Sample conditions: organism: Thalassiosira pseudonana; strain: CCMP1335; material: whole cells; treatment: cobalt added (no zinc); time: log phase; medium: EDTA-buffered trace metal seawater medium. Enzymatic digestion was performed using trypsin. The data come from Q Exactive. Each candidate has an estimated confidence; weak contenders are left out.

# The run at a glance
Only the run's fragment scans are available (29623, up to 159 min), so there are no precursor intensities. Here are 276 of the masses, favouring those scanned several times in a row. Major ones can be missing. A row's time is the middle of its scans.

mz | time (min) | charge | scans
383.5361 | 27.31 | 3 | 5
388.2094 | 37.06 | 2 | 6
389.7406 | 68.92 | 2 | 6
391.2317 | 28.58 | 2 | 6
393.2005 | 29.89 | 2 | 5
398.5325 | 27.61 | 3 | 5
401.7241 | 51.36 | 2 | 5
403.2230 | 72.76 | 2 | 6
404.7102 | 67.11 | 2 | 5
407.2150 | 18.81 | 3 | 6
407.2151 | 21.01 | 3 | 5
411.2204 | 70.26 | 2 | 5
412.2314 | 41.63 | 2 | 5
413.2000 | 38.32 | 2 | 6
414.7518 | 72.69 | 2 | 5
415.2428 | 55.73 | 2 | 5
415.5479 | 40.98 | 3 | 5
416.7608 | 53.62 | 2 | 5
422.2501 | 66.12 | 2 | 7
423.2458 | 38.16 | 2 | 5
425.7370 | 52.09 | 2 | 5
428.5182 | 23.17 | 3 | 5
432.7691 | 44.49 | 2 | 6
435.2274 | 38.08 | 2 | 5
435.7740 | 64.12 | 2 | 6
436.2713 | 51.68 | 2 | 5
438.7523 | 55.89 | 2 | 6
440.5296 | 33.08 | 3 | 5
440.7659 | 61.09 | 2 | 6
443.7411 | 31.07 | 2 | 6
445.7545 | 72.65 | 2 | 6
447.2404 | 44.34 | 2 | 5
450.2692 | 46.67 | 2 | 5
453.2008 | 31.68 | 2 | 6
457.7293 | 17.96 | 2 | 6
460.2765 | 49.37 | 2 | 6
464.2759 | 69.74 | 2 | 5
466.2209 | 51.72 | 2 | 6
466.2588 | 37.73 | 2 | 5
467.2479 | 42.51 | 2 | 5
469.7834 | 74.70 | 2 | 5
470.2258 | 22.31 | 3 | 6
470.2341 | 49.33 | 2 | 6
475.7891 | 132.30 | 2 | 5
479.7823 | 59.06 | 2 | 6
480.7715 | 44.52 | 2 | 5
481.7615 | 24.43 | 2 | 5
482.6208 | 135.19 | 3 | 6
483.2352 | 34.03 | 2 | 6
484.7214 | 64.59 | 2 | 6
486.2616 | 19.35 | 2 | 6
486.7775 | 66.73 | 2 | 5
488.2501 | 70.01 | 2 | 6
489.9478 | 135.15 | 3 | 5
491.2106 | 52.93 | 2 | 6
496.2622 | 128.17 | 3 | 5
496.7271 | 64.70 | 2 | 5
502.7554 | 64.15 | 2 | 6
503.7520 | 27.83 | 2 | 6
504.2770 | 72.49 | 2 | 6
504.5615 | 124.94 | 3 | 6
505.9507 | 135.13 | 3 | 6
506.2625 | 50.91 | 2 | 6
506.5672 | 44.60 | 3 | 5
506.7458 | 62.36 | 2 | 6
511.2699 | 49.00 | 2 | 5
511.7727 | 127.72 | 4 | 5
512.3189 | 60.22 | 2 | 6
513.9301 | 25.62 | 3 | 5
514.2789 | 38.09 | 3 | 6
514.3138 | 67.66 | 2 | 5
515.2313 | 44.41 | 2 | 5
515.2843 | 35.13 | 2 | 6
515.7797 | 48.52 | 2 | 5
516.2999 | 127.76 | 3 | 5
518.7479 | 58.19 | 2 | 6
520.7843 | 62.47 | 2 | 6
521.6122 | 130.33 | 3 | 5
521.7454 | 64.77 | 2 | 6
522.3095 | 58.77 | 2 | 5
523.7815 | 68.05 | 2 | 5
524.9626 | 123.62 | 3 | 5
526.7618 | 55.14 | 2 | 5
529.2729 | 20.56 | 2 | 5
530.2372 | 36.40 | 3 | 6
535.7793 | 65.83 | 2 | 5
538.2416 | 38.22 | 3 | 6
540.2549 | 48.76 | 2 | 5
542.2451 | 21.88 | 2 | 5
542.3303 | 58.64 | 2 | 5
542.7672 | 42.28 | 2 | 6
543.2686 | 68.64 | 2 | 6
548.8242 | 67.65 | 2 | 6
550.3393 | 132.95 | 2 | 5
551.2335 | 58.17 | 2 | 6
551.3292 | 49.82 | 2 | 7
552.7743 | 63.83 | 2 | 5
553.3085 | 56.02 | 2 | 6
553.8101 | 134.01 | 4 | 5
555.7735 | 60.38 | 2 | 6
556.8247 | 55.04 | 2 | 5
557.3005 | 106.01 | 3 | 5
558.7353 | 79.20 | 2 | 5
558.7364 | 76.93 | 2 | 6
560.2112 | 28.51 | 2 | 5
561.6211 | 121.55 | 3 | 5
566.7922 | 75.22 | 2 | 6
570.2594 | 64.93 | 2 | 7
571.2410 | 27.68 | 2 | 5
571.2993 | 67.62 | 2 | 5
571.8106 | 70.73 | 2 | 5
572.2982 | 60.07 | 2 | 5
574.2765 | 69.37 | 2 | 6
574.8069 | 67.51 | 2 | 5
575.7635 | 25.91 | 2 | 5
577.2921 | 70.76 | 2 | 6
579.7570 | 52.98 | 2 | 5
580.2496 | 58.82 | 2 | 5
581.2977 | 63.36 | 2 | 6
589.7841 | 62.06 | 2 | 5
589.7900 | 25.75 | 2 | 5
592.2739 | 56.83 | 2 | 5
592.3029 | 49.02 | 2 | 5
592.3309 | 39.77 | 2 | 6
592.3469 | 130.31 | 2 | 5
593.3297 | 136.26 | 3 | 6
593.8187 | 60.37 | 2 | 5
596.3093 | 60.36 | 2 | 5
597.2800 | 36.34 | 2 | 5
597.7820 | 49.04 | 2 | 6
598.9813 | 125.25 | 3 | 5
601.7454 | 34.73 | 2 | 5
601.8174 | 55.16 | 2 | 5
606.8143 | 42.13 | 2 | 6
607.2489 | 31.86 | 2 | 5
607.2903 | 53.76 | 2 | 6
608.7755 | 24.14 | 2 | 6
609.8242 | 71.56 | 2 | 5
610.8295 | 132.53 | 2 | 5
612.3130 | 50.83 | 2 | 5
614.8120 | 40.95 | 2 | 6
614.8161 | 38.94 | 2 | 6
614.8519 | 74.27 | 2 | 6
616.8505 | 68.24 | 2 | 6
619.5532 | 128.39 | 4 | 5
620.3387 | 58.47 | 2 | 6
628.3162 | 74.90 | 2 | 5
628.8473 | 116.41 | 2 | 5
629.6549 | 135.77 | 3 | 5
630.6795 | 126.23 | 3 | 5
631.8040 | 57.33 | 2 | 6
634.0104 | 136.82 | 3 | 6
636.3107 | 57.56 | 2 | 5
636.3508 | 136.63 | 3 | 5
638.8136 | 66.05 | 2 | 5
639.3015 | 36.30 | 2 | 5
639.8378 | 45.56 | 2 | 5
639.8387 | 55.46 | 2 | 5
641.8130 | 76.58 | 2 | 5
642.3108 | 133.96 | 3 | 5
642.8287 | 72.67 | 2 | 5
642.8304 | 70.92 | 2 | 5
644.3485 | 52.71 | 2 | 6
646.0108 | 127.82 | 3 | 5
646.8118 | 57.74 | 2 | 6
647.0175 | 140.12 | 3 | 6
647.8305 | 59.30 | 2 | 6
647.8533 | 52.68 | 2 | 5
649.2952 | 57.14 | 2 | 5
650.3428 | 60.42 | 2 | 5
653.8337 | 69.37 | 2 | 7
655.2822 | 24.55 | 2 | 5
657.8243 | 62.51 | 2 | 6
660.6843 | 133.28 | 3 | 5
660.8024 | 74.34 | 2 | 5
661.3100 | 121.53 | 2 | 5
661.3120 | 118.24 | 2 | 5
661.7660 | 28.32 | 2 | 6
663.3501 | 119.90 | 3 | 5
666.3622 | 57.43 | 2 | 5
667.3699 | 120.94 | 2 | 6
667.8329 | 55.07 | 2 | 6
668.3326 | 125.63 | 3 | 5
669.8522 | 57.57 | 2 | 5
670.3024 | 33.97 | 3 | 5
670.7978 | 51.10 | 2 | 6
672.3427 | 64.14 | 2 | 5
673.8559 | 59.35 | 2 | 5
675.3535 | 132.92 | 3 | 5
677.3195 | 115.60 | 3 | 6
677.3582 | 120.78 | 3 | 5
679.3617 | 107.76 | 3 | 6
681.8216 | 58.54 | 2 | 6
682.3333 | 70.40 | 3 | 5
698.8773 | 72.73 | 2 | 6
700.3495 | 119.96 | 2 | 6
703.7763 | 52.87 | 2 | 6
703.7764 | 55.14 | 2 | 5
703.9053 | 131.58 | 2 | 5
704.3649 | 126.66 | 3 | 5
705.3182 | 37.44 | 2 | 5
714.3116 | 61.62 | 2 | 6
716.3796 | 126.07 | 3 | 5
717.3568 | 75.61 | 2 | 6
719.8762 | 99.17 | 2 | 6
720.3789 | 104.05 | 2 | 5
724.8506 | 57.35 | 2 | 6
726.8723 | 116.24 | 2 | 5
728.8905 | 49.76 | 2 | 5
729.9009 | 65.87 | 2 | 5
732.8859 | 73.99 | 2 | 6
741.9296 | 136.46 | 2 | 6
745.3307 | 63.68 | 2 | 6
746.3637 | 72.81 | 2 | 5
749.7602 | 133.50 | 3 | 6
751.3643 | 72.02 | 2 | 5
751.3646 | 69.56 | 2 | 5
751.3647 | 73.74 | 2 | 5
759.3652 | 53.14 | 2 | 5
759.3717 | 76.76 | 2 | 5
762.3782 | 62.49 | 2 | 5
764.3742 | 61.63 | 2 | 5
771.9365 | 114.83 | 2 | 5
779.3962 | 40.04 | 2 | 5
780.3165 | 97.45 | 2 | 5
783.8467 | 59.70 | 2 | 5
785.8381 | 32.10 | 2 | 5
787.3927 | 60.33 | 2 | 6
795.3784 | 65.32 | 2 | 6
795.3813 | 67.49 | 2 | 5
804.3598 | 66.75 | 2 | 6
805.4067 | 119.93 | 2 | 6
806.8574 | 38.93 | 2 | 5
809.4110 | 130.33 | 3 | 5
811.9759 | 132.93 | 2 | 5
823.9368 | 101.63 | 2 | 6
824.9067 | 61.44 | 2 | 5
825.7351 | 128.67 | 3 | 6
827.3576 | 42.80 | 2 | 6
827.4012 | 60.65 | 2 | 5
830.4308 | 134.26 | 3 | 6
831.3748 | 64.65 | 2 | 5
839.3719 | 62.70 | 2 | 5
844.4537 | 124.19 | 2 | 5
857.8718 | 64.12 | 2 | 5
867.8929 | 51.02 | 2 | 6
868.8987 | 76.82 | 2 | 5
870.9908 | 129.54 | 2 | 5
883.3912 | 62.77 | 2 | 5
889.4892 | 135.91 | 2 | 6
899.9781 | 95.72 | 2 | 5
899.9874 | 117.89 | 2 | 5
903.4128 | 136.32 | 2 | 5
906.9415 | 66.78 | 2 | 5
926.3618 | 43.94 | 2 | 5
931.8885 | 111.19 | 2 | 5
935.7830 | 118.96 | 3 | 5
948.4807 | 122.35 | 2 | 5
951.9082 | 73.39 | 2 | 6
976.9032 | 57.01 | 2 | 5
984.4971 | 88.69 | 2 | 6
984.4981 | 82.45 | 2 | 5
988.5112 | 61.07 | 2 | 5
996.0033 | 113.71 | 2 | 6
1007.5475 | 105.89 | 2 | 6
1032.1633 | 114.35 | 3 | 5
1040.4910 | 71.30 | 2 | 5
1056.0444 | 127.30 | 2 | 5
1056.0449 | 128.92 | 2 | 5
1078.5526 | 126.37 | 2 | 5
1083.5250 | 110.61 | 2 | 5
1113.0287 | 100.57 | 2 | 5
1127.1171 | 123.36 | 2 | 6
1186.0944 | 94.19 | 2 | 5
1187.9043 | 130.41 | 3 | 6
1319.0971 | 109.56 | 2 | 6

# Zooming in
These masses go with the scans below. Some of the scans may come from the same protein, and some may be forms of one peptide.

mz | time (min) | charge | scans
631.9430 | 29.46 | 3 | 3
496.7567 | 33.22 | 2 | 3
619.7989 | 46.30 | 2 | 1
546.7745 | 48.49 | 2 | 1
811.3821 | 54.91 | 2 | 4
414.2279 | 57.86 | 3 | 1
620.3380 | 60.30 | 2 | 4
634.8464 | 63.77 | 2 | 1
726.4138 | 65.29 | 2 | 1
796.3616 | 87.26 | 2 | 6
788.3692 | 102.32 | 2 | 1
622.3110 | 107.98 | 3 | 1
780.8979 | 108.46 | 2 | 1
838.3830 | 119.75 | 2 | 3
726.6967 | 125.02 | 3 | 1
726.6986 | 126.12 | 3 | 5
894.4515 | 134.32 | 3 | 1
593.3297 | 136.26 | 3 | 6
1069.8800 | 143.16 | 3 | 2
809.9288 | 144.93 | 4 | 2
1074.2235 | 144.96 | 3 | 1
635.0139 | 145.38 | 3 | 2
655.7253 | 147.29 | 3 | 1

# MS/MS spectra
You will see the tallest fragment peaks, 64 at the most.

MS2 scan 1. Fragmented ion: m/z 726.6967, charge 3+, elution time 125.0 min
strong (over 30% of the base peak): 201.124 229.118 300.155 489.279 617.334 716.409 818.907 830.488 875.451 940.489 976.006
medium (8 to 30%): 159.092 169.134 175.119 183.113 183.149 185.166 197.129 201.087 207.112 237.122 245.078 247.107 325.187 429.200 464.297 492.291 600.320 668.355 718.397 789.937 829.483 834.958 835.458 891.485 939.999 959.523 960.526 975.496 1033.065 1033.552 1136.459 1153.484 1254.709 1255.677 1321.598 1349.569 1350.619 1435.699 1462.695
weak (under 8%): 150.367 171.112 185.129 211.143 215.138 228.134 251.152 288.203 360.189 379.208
Call: DLAEIWDNSSPVIVQGGSLR plus a sodium ion in place of a proton (+21.982 Da), site not determined
Confidence: very likely, 90%
Competing matches: none close
Source protein: Uncharacterized protein (THAPSDRAFT_7881, B8C7S8, Thalassiosira pseudonana)
Identified fragments: {"175.119": "y1", "288.203": "y2", "489.279": "y5", "617.334": "y6", "716.409": "y7", "829.483": "y8", "818.907": "y15(2+)", "875.451": "y16(2+)", "975.496": "y18(2+)", "229.118": "b2", "300.155": "b3", "429.200": "b4", "1153.484": "b10", "1462.695": "b13", "600.320": "y6-NH3", "1136.459": "b10-NH3", "201.124": "a2", "169.134": "int(PV-CO)", "185.129": "int(LA)", "197.129": "int(PV)", "201.087": "int(AE)", "228.134": "int(VQ)", "159.092": "W immonium", "976.006": "y18(2+)+i"}

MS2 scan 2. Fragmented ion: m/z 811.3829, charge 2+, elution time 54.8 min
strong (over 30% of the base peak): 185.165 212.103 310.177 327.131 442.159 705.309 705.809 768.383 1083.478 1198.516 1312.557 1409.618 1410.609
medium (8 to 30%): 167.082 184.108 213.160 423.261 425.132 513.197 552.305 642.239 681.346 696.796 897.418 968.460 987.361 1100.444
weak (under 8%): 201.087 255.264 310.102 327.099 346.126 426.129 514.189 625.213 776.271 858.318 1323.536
Call: IVPNDDAESEEIYK
Confidence: near certain, 99%
Competing matches: none close
Source protein: Dihydrolipoamide acetyltransferase component of pyruvate dehydrogenase complex (LAT2, B8BUM6, Thalassiosira pseudonana)
Identified fragments: {"310.177": "y2", "423.261": "y3", "552.305": "y4", "681.346": "y5", "768.383": "y6", "897.418": "y7", "968.460": "y8", "1083.478": "y9", "1198.516": "y10", "1312.557": "y11", "1409.618": "y12", "705.309": "y12(2+)", "213.160": "b2", "696.796": "y12-NH3(2+)", "185.165": "a2", "184.108": "int(PN-CO)", "201.087": "int(AE)", "212.103": "int(PN)", "327.131": "int(PND)", "346.126": "int(ESE)", "442.159": "int(PNDD)", "513.197": "int(PNDDA)", "642.239": "int(PNDDAE)", "705.809": "y12(2+)+i", "1410.609": "y12+i"}

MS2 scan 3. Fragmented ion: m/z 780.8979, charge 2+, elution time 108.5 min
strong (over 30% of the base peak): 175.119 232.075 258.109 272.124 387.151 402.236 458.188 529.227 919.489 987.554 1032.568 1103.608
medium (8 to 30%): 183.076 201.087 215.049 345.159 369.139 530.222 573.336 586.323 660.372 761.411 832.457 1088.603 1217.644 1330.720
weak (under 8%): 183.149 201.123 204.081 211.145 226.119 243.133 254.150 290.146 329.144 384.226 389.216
Call: (+42.01)-SAADAAISATSALVDR
Confidence: near certain, 99%
Competing matches: none close
Source protein: Uncharacterized protein (THAPSDRAFT_4946, B8C0R6, Thalassiosira pseudonana)
Identified fragments: {"175.119": "y1", "290.146": "y2", "389.216": "y3", "573.336": "y5", "660.372": "y6", "761.411": "y7", "832.457": "y8", "919.489": "y9", "1032.568": "y10", "1103.608": "y11", "201.087": "b2", "272.124": "b3", "387.151": "b4", "458.188": "b5", "529.227": "b6", "183.076": "b2-H2O", "369.139": "b4-H2O", "201.123": "int(IS)", "258.109": "int(AAD)", "329.144": "int(AADA)"}

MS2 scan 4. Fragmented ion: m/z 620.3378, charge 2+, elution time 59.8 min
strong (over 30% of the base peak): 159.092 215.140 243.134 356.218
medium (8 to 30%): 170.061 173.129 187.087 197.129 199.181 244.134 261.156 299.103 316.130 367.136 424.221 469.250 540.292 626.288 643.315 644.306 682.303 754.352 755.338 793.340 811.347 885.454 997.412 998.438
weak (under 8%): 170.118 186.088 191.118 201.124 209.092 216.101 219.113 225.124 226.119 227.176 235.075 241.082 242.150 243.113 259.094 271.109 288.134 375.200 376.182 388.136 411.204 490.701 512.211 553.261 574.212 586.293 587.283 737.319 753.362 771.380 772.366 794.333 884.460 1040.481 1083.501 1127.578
Call: IELLQGPNNNK
Confidence: near certain, 99%
Competing matches: none close
Source protein: Uncharacterized protein (THAPSDRAFT_7881, B8C7S8, Thalassiosira pseudonana)
Identified fragments: {"261.156": "y2", "375.200": "y3", "586.293": "y5", "643.315": "y6", "771.380": "y7", "884.460": "y8", "243.134": "b2", "356.218": "b3", "626.288": "y6-NH3", "754.352": "y7-NH3", "225.124": "b2-H2O", "215.140": "a2", "186.088": "int(QG)", "199.181": "int(LL-CO)", "227.176": "int(LL)", "242.150": "int(LQ)"}

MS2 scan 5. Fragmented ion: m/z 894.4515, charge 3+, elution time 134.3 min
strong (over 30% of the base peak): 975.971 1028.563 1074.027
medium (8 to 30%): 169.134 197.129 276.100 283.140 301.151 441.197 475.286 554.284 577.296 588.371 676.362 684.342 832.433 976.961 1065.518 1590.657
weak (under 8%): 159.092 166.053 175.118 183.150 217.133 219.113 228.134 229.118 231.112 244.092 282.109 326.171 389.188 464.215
Call: ATQYLVM(+15.99)QINEFAQPVEDIQSIK
Confidence: very likely, 90%
Competing matches: none close
Source protein: Chaperonin GroEL, chloroplastic (groEL, A0T0X0, Thalassiosira pseudonana)
Identified fragments: {"475.286": "y4", "588.371": "y5", "832.433": "y7", "1028.563": "y9", "301.151": "b3", "464.215": "b4", "577.296": "b5", "676.362": "b6", "283.140": "b3-H2O", "169.134": "int(PV-CO)", "197.129": "int(PV)", "219.113": "int(FA)", "228.134": "int(IN)", "229.118": "int(VE)", "244.092": "int(NE)", "276.100": "int(M(+15.99)Q)", "326.171": "int(PVE)", "389.188": "int(M(+15.99)QI)", "441.197": "int(PVED)", "554.284": "int(PVEDI)"}

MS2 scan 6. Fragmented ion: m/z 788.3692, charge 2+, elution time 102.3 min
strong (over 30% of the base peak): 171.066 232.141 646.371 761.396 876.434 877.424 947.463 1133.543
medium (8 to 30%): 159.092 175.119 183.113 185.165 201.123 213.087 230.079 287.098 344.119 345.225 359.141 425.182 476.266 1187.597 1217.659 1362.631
Call: VGGGGDWADDGLMIGR
Confidence: near certain, 99%
Competing matches: none close
Source protein: Uncharacterized protein (THAPSDRAFT_7881, B8C7S8, Thalassiosira pseudonana)
Identified fragments: {"175.119": "y1", "232.141": "y2", "345.225": "y3", "476.266": "y4", "646.371": "y6", "761.396": "y7", "947.463": "y9", "1133.543": "y10", "425.182": "b6-H2O", "230.079": "int(GGD)", "287.098": "int(GGGD)", "159.092": "W immonium"}

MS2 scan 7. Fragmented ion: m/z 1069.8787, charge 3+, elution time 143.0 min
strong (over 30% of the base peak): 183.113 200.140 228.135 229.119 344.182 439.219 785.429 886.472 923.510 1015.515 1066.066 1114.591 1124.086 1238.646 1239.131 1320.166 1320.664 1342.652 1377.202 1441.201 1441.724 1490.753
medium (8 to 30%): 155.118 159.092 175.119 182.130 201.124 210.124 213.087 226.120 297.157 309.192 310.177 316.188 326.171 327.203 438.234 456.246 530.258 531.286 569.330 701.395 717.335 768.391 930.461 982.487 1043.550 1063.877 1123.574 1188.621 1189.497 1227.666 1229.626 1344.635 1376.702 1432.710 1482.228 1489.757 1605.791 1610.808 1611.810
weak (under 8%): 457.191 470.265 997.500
Call: QVVELYTEDGLDRPFFAIVETPGSGNVVR
Confidence: near certain, 99%
Competing matches: none close
Source protein: Uncharacterized protein (THAPSDRAFT_7881, B8C7S8, Thalassiosira pseudonana)
Identified fragments: {"175.119": "y1", "785.429": "y8", "886.472": "y9", "1015.515": "y10", "1114.591": "y11", "1227.666": "y12", "923.510": "y17(2+)", "1066.066": "y20(2+)", "1123.574": "y21(2+)", "1238.646": "y23(2+)", "1320.166": "y24(2+)", "1376.702": "y25(2+)", "1441.201": "y26(2+)", "1490.753": "y27(2+)", "228.135": "b2", "327.203": "b3", "456.246": "b4", "569.330": "b5", "470.265": "y4-NH3", "768.391": "y8-NH3", "997.500": "y10-H2O", "1432.710": "y26-NH3(2+)", "1482.228": "y27-NH3(2+)", "210.124": "b2-H2O", "309.192": "b3-H2O", "310.177": "b3-NH3", "438.234": "b4-H2O", "439.219": "b4-NH3", "1229.626": "b11-H2O", "1344.635": "b12-H2O", "982.487": "b17-NH3(2+)", "200.140": "a2", "1063.877": "p-H2O(3+)", "201.124": "int(VE-CO)", "229.119": "int(VE)", "1124.086": "y21(2+)+i", "1320.664": "y24(2+)+i", "1377.202": "y25(2+)+i"}

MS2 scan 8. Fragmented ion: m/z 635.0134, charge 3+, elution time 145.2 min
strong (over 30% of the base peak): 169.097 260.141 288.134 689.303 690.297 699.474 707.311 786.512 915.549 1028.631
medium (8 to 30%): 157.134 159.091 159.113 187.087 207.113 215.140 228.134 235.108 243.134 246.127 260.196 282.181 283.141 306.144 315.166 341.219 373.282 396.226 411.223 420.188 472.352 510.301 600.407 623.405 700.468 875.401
Call: TWSFANPAIESVQVLLK
Confidence: near certain, 99%
Competing matches: none close
Source protein: Uncharacterized protein (THAPSDRAFT_7881, B8C7S8, Thalassiosira pseudonana)
Identified fragments: {"260.196": "y2", "373.282": "y3", "472.352": "y4", "600.407": "y5", "699.474": "y6", "786.512": "y7", "915.549": "y8", "1028.631": "y9", "288.134": "b2", "707.311": "b6", "875.401": "b8", "689.303": "b6-H2O", "260.141": "a2", "169.097": "int(PA)", "207.113": "int(SF-CO)", "215.140": "int(IE-CO)", "228.134": "int(VQ)", "235.108": "int(SF)", "243.134": "int(IE)", "282.181": "int(PAI)", "283.141": "int(ANP)", "306.144": "int(SFA)", "315.166": "int(SVQ)", "341.219": "int(QVL)", "396.226": "int(NPAI)", "411.223": "int(PAIE)", "420.188": "int(SFAN)", "159.091": "W immonium"}

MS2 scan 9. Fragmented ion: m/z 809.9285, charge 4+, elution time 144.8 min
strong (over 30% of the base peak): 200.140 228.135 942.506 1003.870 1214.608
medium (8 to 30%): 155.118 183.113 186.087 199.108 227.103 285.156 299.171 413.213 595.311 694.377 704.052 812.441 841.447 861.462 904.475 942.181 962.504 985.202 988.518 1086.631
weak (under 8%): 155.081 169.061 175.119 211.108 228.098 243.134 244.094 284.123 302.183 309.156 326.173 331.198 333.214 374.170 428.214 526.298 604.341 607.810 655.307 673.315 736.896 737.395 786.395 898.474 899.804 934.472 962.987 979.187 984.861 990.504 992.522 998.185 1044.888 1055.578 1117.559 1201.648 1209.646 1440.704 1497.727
Call: NIGQLEFPLDAVVRPDRDDGLAAGIASVATR
Confidence: very likely, 90%
Competing matches: none close
Source protein: Uncharacterized protein (THAPSDRAFT_7881, B8C7S8, Thalassiosira pseudonana)
Identified fragments: {"175.119": "y1", "604.341": "y6", "1086.631": "y12", "1201.648": "y13", "736.896": "y15(2+)", "1055.578": "y21(2+)", "704.052": "y21(3+)", "812.441": "y24(3+)", "861.462": "y25(3+)", "904.475": "y26(3+)", "942.181": "y27(3+)", "984.861": "y28(3+)", "1003.870": "y29(3+)", "228.135": "b2", "285.156": "b3", "413.213": "b4", "526.298": "b5", "1209.646": "y24-NH3(2+)", "211.108": "b2-NH3", "200.140": "a2", "186.087": "int(GQ)", "243.134": "int(LE)", "299.171": "int(IGQ)", "326.173": "int(PLD)", "374.170": "int(EFP)", "428.214": "int(GQLE)", "737.395": "y15(2+)+i", "985.202": "y28(3+)+i"}

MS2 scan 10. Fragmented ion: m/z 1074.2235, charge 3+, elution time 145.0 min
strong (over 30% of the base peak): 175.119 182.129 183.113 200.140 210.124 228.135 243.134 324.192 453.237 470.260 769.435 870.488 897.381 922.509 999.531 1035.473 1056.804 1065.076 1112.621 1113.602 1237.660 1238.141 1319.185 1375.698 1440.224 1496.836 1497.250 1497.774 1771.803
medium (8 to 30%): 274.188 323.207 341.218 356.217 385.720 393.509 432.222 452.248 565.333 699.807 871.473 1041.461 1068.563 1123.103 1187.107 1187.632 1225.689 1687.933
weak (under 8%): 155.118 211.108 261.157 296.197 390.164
Call: QVIELYTEDGLDRPFFAIIETPGAGNVVR selected as M+1
Confidence: near certain, 99%
Competing matches: none close
Source protein: a variant or close relative of Uncharacterized protein (THAPSDRAFT_7881, B8C7S8, Thalassiosira pseudonana)
Identified fragments: {"175.119": "y1", "274.188": "y2", "769.435": "y8", "870.488": "y9", "999.531": "y10", "1112.621": "y11", "1225.689": "y12", "1687.933": "y16", "922.509": "y17(2+)", "1065.076": "y20(2+)", "1187.107": "y22(2+)", "1237.660": "y23(2+)", "1319.185": "y24(2+)", "1375.698": "y25(2+)", "1440.224": "y26(2+)", "228.135": "b2", "341.218": "b3", "470.260": "b4", "1113.602": "y21-H2O(2+)", "210.124": "b2-H2O", "211.108": "b2-NH3", "323.207": "b3-H2O", "324.192": "b3-NH3", "452.248": "b4-H2O", "453.237": "b4-NH3", "565.333": "b5-H2O", "200.140": "a2", "243.134": "int(IE)", "356.217": "int(IEL)"}

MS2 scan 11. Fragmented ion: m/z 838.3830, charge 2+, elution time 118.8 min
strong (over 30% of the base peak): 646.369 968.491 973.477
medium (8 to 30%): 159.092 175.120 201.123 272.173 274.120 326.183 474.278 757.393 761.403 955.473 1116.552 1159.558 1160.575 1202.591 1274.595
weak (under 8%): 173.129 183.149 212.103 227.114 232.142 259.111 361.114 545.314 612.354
Call: VGGGMDWPDDGLMIGR
Confidence: very likely, 90%
Competing matches: none close
Source protein: a variant or close relative of Uncharacterized protein (THAPSDRAFT_7881, B8C7S8, Thalassiosira pseudonana)
Identified fragments: {"175.120": "y1", "232.142": "y2", "646.369": "y6", "761.403": "y7", "973.477": "y9", "1159.558": "y10", "1274.595": "y11", "955.473": "y9-H2O", "159.092": "W immonium"}

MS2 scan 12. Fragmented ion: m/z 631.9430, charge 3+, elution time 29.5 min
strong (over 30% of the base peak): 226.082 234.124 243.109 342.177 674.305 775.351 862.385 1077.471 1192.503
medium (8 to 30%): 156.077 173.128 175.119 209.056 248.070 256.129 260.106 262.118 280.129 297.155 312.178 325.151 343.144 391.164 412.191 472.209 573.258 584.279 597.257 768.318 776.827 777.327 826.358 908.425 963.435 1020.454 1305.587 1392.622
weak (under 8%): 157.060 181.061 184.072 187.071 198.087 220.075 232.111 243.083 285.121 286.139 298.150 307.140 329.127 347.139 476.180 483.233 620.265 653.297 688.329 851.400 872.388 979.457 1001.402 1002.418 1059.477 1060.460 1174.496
Call: NQVC(+57.02)SIDGGTSTTTC(+57.02)HR
Confidence: near certain, 99%
Competing matches: none close
Source protein: Uncharacterized protein (THAPSDRAFT_4946, B8C0R6, Thalassiosira pseudonana)
Identified fragments: {"175.119": "y1", "312.178": "y2", "472.209": "y3", "573.258": "y4", "674.305": "y5", "775.351": "y6", "862.385": "y7", "963.435": "y8", "1020.454": "y9", "1077.471": "y10", "1192.503": "y11", "1305.587": "y12", "653.297": "y12(2+)", "1392.622": "y13", "776.827": "y14(2+)", "826.358": "y15(2+)", "243.109": "b2", "342.177": "b3", "1174.496": "y11-H2O", "768.318": "y14-NH3(2+)", "226.082": "b2-NH3", "325.151": "b3-NH3", "220.075": "int(C(+57.02)S-CO)", "232.111": "int(VC(+57.02)-CO)", "248.070": "int(C(+57.02)S)", "260.106": "int(VC(+57.02))", "286.139": "int(IDG)", "329.127": "int(VC(+57.02)S-H2O)", "347.139": "int(VC(+57.02)S)", "476.180": "int(C(+57.02)SID)", "777.327": "y14(2+)+i"}

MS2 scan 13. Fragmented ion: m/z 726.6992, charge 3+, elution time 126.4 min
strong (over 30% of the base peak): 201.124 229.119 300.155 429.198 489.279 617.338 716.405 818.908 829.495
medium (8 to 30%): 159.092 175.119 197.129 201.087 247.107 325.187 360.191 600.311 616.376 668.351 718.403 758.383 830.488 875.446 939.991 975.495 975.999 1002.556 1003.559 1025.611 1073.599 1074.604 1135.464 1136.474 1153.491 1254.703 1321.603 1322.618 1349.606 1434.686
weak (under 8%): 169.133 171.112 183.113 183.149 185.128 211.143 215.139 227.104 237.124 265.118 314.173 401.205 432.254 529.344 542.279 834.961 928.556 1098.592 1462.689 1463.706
Same precursor as scan 1. Recurring here: that scan's y1, y5, y6, y7, y8, y15(2+), y16(2+) and y18(2+).
Call: DLAEIWDNSSPVIVQGGSLR with a sodium ion in place of a proton (+21.982 Da) (unlocalised)
Confidence: very likely, 90%
Competing matches: none close
Source protein: Uncharacterized protein (THAPSDRAFT_7881, B8C7S8, Thalassiosira pseudonana)
Identified fragments: {"175.119": "y1", "432.254": "y4", "489.279": "y5", "617.338": "y6", "716.405": "y7", "829.495": "y8", "928.556": "y9", "1025.611": "y10", "818.908": "y15(2+)", "875.446": "y16(2+)", "975.495": "y18(2+)", "229.119": "b2", "300.155": "b3", "429.198": "b4", "542.279": "b5", "1153.491": "b10", "1349.606": "b12", "1462.689": "b13", "600.311": "y6-NH3", "1135.464": "b10-H2O", "201.124": "a2", "401.205": "a4", "1321.603": "a12", "1434.686": "a13", "169.133": "int(PV-CO)", "185.128": "int(LA)", "197.129": "int(PV)", "201.087": "int(AE)", "314.173": "int(LAE)", "159.092": "W immonium", "975.999": "y18(2+)+i", "1136.474": "b10-H2O+i", "1322.618": "a12+i"}

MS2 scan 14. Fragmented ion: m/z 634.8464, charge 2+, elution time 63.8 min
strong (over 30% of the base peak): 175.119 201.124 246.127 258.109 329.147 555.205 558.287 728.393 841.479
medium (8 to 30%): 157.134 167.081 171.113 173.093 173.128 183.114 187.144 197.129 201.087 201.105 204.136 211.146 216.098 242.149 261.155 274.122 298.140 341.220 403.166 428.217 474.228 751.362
Call: GAEAVIGLPAENK
Confidence: near certain, 99%
Competing matches: none close
Source protein: DOMON domain-containing protein (THAPSDRAFT_2641, B8BUY3, Thalassiosira pseudonana)
Identified fragments: {"261.155": "y2", "558.287": "y5", "728.393": "y7", "841.479": "y8", "258.109": "b3", "329.147": "b4", "428.217": "b5", "171.113": "int(AV)", "173.093": "int(AE-CO)", "201.087": "int(AE)", "211.146": "int(LP)", "298.140": "int(PAE)", "341.220": "int(AVIG)"}

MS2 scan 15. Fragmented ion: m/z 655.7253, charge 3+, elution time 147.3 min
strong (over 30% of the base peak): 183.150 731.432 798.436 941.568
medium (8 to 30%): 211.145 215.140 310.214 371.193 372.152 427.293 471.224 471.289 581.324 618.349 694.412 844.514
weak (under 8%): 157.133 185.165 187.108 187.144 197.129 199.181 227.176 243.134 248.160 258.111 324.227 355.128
Call: ITLVQQDLLPILEQITK
Confidence: near certain, 99%
Competing matches: none close
Source protein: Chaperonin GroEL, chloroplastic (groEL, A0T0X0, Thalassiosira pseudonana)
Identified fragments: {"248.160": "y2", "618.349": "y5", "731.432": "y6", "844.514": "y7", "941.568": "y8", "471.289": "y8(2+)", "215.140": "b2", "427.293": "b4", "798.436": "b7", "197.129": "b2-H2O", "310.214": "b3-H2O", "187.144": "a2", "183.150": "int(LP-CO)", "199.181": "int(LL-CO)", "211.145": "int(LP)", "227.176": "int(LL)", "243.134": "int(LE)", "258.111": "int(EQ)", "324.227": "int(LLP)", "371.193": "int(LEQ)", "372.152": "int(QQD)", "471.224": "int(VQQD)", "694.412": "int(PILEQI)"}

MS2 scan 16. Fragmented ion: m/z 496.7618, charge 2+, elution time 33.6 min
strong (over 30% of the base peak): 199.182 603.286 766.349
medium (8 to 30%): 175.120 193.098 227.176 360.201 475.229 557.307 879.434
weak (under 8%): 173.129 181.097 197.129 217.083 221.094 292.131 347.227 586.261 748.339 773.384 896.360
Call: ILYQDNAR
Confidence: near certain, 99%
Competing matches: none close
Source protein: Chaperonin GroEL, chloroplastic (groEL, A0T0X0, Thalassiosira pseudonana)
Identified fragments: {"175.120": "y1", "360.201": "y3", "475.229": "y4", "603.286": "y5", "766.349": "y6", "879.434": "y7", "227.176": "b2", "586.261": "y5-NH3", "748.339": "y6-H2O", "199.182": "a2", "292.131": "int(YQ)"}

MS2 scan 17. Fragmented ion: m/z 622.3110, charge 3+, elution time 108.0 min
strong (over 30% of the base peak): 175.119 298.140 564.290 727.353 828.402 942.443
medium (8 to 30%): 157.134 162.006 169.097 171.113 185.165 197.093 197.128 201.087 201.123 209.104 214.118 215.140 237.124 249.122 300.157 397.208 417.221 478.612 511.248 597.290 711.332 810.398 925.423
Call: VNPAEVAEINTYFQNR
Confidence: near certain, 99%
Competing matches: none close
Source protein: Uncharacterized protein (THAPSDRAFT_25182, B8LCU9, Thalassiosira pseudonana)
Identified fragments: {"175.119": "y1", "417.221": "y3", "564.290": "y4", "727.353": "y5", "828.402": "y6", "942.443": "y7", "214.118": "b2", "511.248": "b5", "810.398": "b8", "925.423": "y7-NH3", "197.093": "b2-NH3", "169.097": "int(PA)", "171.113": "int(VA)", "201.087": "int(AE)", "298.140": "int(PAE)", "300.157": "int(AEV)", "397.208": "int(PAEV)", "597.290": "int(PAEVAE)"}

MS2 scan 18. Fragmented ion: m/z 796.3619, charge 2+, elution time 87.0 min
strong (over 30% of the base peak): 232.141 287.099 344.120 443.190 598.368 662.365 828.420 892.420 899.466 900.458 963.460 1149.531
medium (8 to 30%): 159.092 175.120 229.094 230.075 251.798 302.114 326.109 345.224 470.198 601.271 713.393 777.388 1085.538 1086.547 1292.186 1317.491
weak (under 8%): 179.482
Compared with scan 6, this peptide measures about 15.99 Da heavier. Recurring here: scan 6's y1, y2 and y3. Shifted by that mass: scan 6's y6 to 662.365, y7 to 777.388, y9 to 963.460, y10 to 1149.531.
Call: VGGGGDWADDGLM(+15.99)IGR
Confidence: near certain, 99%
Competing matches: none close
Source protein: Uncharacterized protein (THAPSDRAFT_7881, B8C7S8, Thalassiosira pseudonana)
Identified fragments: {"175.120": "y1", "232.141": "y2", "345.224": "y3", "662.365": "y6", "777.388": "y7", "892.420": "y8", "963.460": "y9", "1149.531": "y10", "443.190": "b6", "598.368": "y6-CH4SO", "713.393": "y7-CH4SO", "828.420": "y8-CH4SO", "1085.538": "y10-CH4SO", "229.094": "int(GGGG)", "230.075": "int(GGD)", "287.099": "int(GGGD)", "302.114": "int(DW)", "159.092": "W immonium", "1086.547": "y10-CH4SO+i"}

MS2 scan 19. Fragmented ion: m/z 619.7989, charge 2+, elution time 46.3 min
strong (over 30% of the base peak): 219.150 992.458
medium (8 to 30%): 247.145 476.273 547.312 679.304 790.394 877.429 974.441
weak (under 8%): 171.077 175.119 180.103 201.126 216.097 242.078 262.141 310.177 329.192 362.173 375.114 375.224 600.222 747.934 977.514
Call: FVDSGDAATLDK
Confidence: near certain, 99%
Competing matches: none close
Source protein: AP-1 complex subunit gamma (APG2, B8CC79, Thalassiosira pseudonana)
Identified fragments: {"262.141": "y2", "375.224": "y3", "476.273": "y4", "547.312": "y5", "790.394": "y8", "877.429": "y9", "992.458": "y10", "247.145": "b2", "362.173": "b3", "974.441": "y10-H2O", "219.150": "a2", "375.114": "int(DSGD)"}

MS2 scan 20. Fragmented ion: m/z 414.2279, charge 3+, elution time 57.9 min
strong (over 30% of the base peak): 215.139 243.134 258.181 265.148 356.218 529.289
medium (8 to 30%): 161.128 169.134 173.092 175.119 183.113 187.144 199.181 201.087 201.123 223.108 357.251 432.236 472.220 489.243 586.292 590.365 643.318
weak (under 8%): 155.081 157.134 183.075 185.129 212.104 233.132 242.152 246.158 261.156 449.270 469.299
Call: IELLQGPNNNK selected as M+1
Confidence: near certain, 99%
Competing matches: none close
Source protein: Uncharacterized protein (THAPSDRAFT_7881, B8C7S8, Thalassiosira pseudonana)
Identified fragments: {"261.156": "y2", "489.243": "y4", "586.292": "y5", "643.318": "y6", "243.134": "b2", "356.218": "b3", "469.299": "b4", "472.220": "y4-NH3", "215.139": "a2"}

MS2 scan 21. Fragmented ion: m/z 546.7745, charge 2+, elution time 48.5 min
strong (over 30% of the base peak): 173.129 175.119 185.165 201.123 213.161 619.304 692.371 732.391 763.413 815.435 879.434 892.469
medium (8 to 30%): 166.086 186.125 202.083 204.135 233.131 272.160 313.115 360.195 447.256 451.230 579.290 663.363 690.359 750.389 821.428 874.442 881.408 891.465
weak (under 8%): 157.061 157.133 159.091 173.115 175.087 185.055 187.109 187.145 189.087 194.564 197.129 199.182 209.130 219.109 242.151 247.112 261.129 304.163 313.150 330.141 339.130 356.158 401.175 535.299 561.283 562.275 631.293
Call: SNQALQFER
Confidence: near certain, 99%
Competing matches: none close
Source protein: glutamine--tRNA ligase (THAPSDRAFT_13806, B8C444, Thalassiosira pseudonana)
Identified fragments: {"175.119": "y1", "304.163": "y2", "451.230": "y3", "579.290": "y4", "692.371": "y5", "763.413": "y6", "891.465": "y7", "202.083": "b2", "330.141": "b3", "401.175": "b4", "561.283": "y4-H2O", "874.442": "y7-NH3", "185.055": "b2-NH3", "313.115": "b3-NH3"}

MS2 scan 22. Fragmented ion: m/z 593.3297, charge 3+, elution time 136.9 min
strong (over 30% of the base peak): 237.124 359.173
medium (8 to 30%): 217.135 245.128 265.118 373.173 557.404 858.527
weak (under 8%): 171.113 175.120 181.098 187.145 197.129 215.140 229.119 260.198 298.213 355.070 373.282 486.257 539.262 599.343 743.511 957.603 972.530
Call: TYPFNPTVDSVAIILK
Confidence: very likely, 90%
Competing matches: none close
Source protein: Uncharacterized protein (THAPSDRAFT_7881, B8C7S8, Thalassiosira pseudonana)
Identified fragments: {"260.198": "y2", "373.282": "y3", "187.145": "y3(2+)", "557.404": "y5", "743.511": "y7", "858.527": "y8", "957.603": "y9", "265.118": "b2", "237.124": "a2", "171.113": "int(VA)", "217.135": "int(PF-CO)", "245.128": "int(PF)", "298.213": "int(AII)", "359.173": "int(PFN)", "373.173": "int(DSVA)"}

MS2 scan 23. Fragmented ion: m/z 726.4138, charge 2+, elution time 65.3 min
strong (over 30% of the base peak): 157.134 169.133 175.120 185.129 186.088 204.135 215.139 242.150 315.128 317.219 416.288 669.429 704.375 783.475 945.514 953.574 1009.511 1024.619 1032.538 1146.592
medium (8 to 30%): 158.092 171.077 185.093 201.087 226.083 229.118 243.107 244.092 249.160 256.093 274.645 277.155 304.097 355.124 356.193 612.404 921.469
Call: IAENAGINGPVVIGK
Confidence: near certain, 99%
Competing matches: none close
Source protein: Chaperonin GroEL, chloroplastic (groEL, A0T0X0, Thalassiosira pseudonana)
Identified fragments: {"204.135": "y2", "317.219": "y3", "416.288": "y4", "612.404": "y6", "669.429": "y7", "783.475": "y8", "953.574": "y10", "1024.619": "y11", "185.129": "b2", "157.134": "a2", "158.092": "int(NA-CO)", "186.088": "int(NA)", "201.087": "int(AE)", "226.083": "int(EN-H2O)", "242.150": "int(AGI)", "243.107": "int(NAG)", "244.092": "int(EN)", "315.128": "int(AEN)", "356.193": "int(NAGI)"}

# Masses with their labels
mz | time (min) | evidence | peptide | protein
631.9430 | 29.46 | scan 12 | NQVC(+57.02)SIDGGTSTTTC(+57.02)HR | Uncharacterized protein (B8C0R6)
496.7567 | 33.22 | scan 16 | ILYQDNAR | groEL
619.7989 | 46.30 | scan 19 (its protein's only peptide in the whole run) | FVDSGDAATLDK | APG2 (rests on one peptide)
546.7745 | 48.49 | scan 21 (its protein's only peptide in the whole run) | SNQALQFER | glutamine--tRNA ligase (B8C444) (rests on one peptide)
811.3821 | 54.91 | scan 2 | IVPNDDAESEEIYK | LAT2
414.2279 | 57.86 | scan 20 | IELLQGPNNNK selected as M+1 | Uncharacterized protein (B8C7S8)
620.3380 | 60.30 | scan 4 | IELLQGPNNNK | Uncharacterized protein (B8C7S8)
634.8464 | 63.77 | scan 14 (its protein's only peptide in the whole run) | GAEAVIGLPAENK | DOMON domain-containing protein (B8BUY3) (rests on one peptide)
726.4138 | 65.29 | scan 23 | IAENAGINGPVVIGK | groEL
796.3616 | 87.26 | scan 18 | VGGGGDWADDGLM(+15.99)IGR | Uncharacterized protein (B8C7S8)
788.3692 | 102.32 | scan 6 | VGGGGDWADDGLMIGR | Uncharacterized protein (B8C7S8)
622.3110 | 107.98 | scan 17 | VNPAEVAEINTYFQNR | Uncharacterized protein (B8LCU9)
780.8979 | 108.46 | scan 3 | (+42.01)-SAADAAISATSALVDR | Uncharacterized protein (B8C0R6)
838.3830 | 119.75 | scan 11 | VGGGMDWPDDGLMIGR | a variant or close relative of Uncharacterized protein (B8C7S8)
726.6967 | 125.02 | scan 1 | DLAEIWDNSSPVIVQGGSLR + a sodium ion in place of a proton (+21.982 Da) (site open) | Uncharacterized protein (B8C7S8)
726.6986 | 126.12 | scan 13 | DLAEIWDNSSPVIVQGGSLR + a sodium ion in place of a proton (+21.982 Da) (site open) | Uncharacterized protein (B8C7S8)
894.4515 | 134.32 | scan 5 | ATQYLVM(+15.99)QINEFAQPVEDIQSIK | groEL
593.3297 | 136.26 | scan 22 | TYPFNPTVDSVAIILK | Uncharacterized protein (B8C7S8)
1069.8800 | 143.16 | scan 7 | QVVELYTEDGLDRPFFAIVETPGSGNVVR | Uncharacterized protein (B8C7S8)
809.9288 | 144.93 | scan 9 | NIGQLEFPLDAVVRPDRDDGLAAGIASVATR | Uncharacterized protein (B8C7S8)
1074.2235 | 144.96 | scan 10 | QVIELYTEDGLDRPFFAIIETPGAGNVVR selected as M+1 | a variant or close relative of Uncharacterized protein (B8C7S8)
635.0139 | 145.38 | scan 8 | TWSFANPAIESVQVLLK | Uncharacterized protein (B8C7S8)
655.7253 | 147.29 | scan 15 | ITLVQQDLLPILEQITK | groEL

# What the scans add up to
- Scans 1, 4, 6, 7, 8, 9, 10, 11, 13, 18, 20 and 22: 9 peptides of Uncharacterized protein (THAPSDRAFT_7881, B8C7S8, Thalassiosira pseudonana) or of its close relatives.
- Scans 3 and 12: 2 peptides of Uncharacterized protein (THAPSDRAFT_4946, B8C0R6, Thalassiosira pseudonana). These scans cover residues 2-17 and 191-207 of its 546 residues.
- Scans 5, 15, 16 and 23: 4 peptides of Chaperonin GroEL, chloroplastic (groEL, A0T0X0, Thalassiosira pseudonana). These scans cover residues 5-12, 122-144, 226-242 and 456-470 of its 531 residues.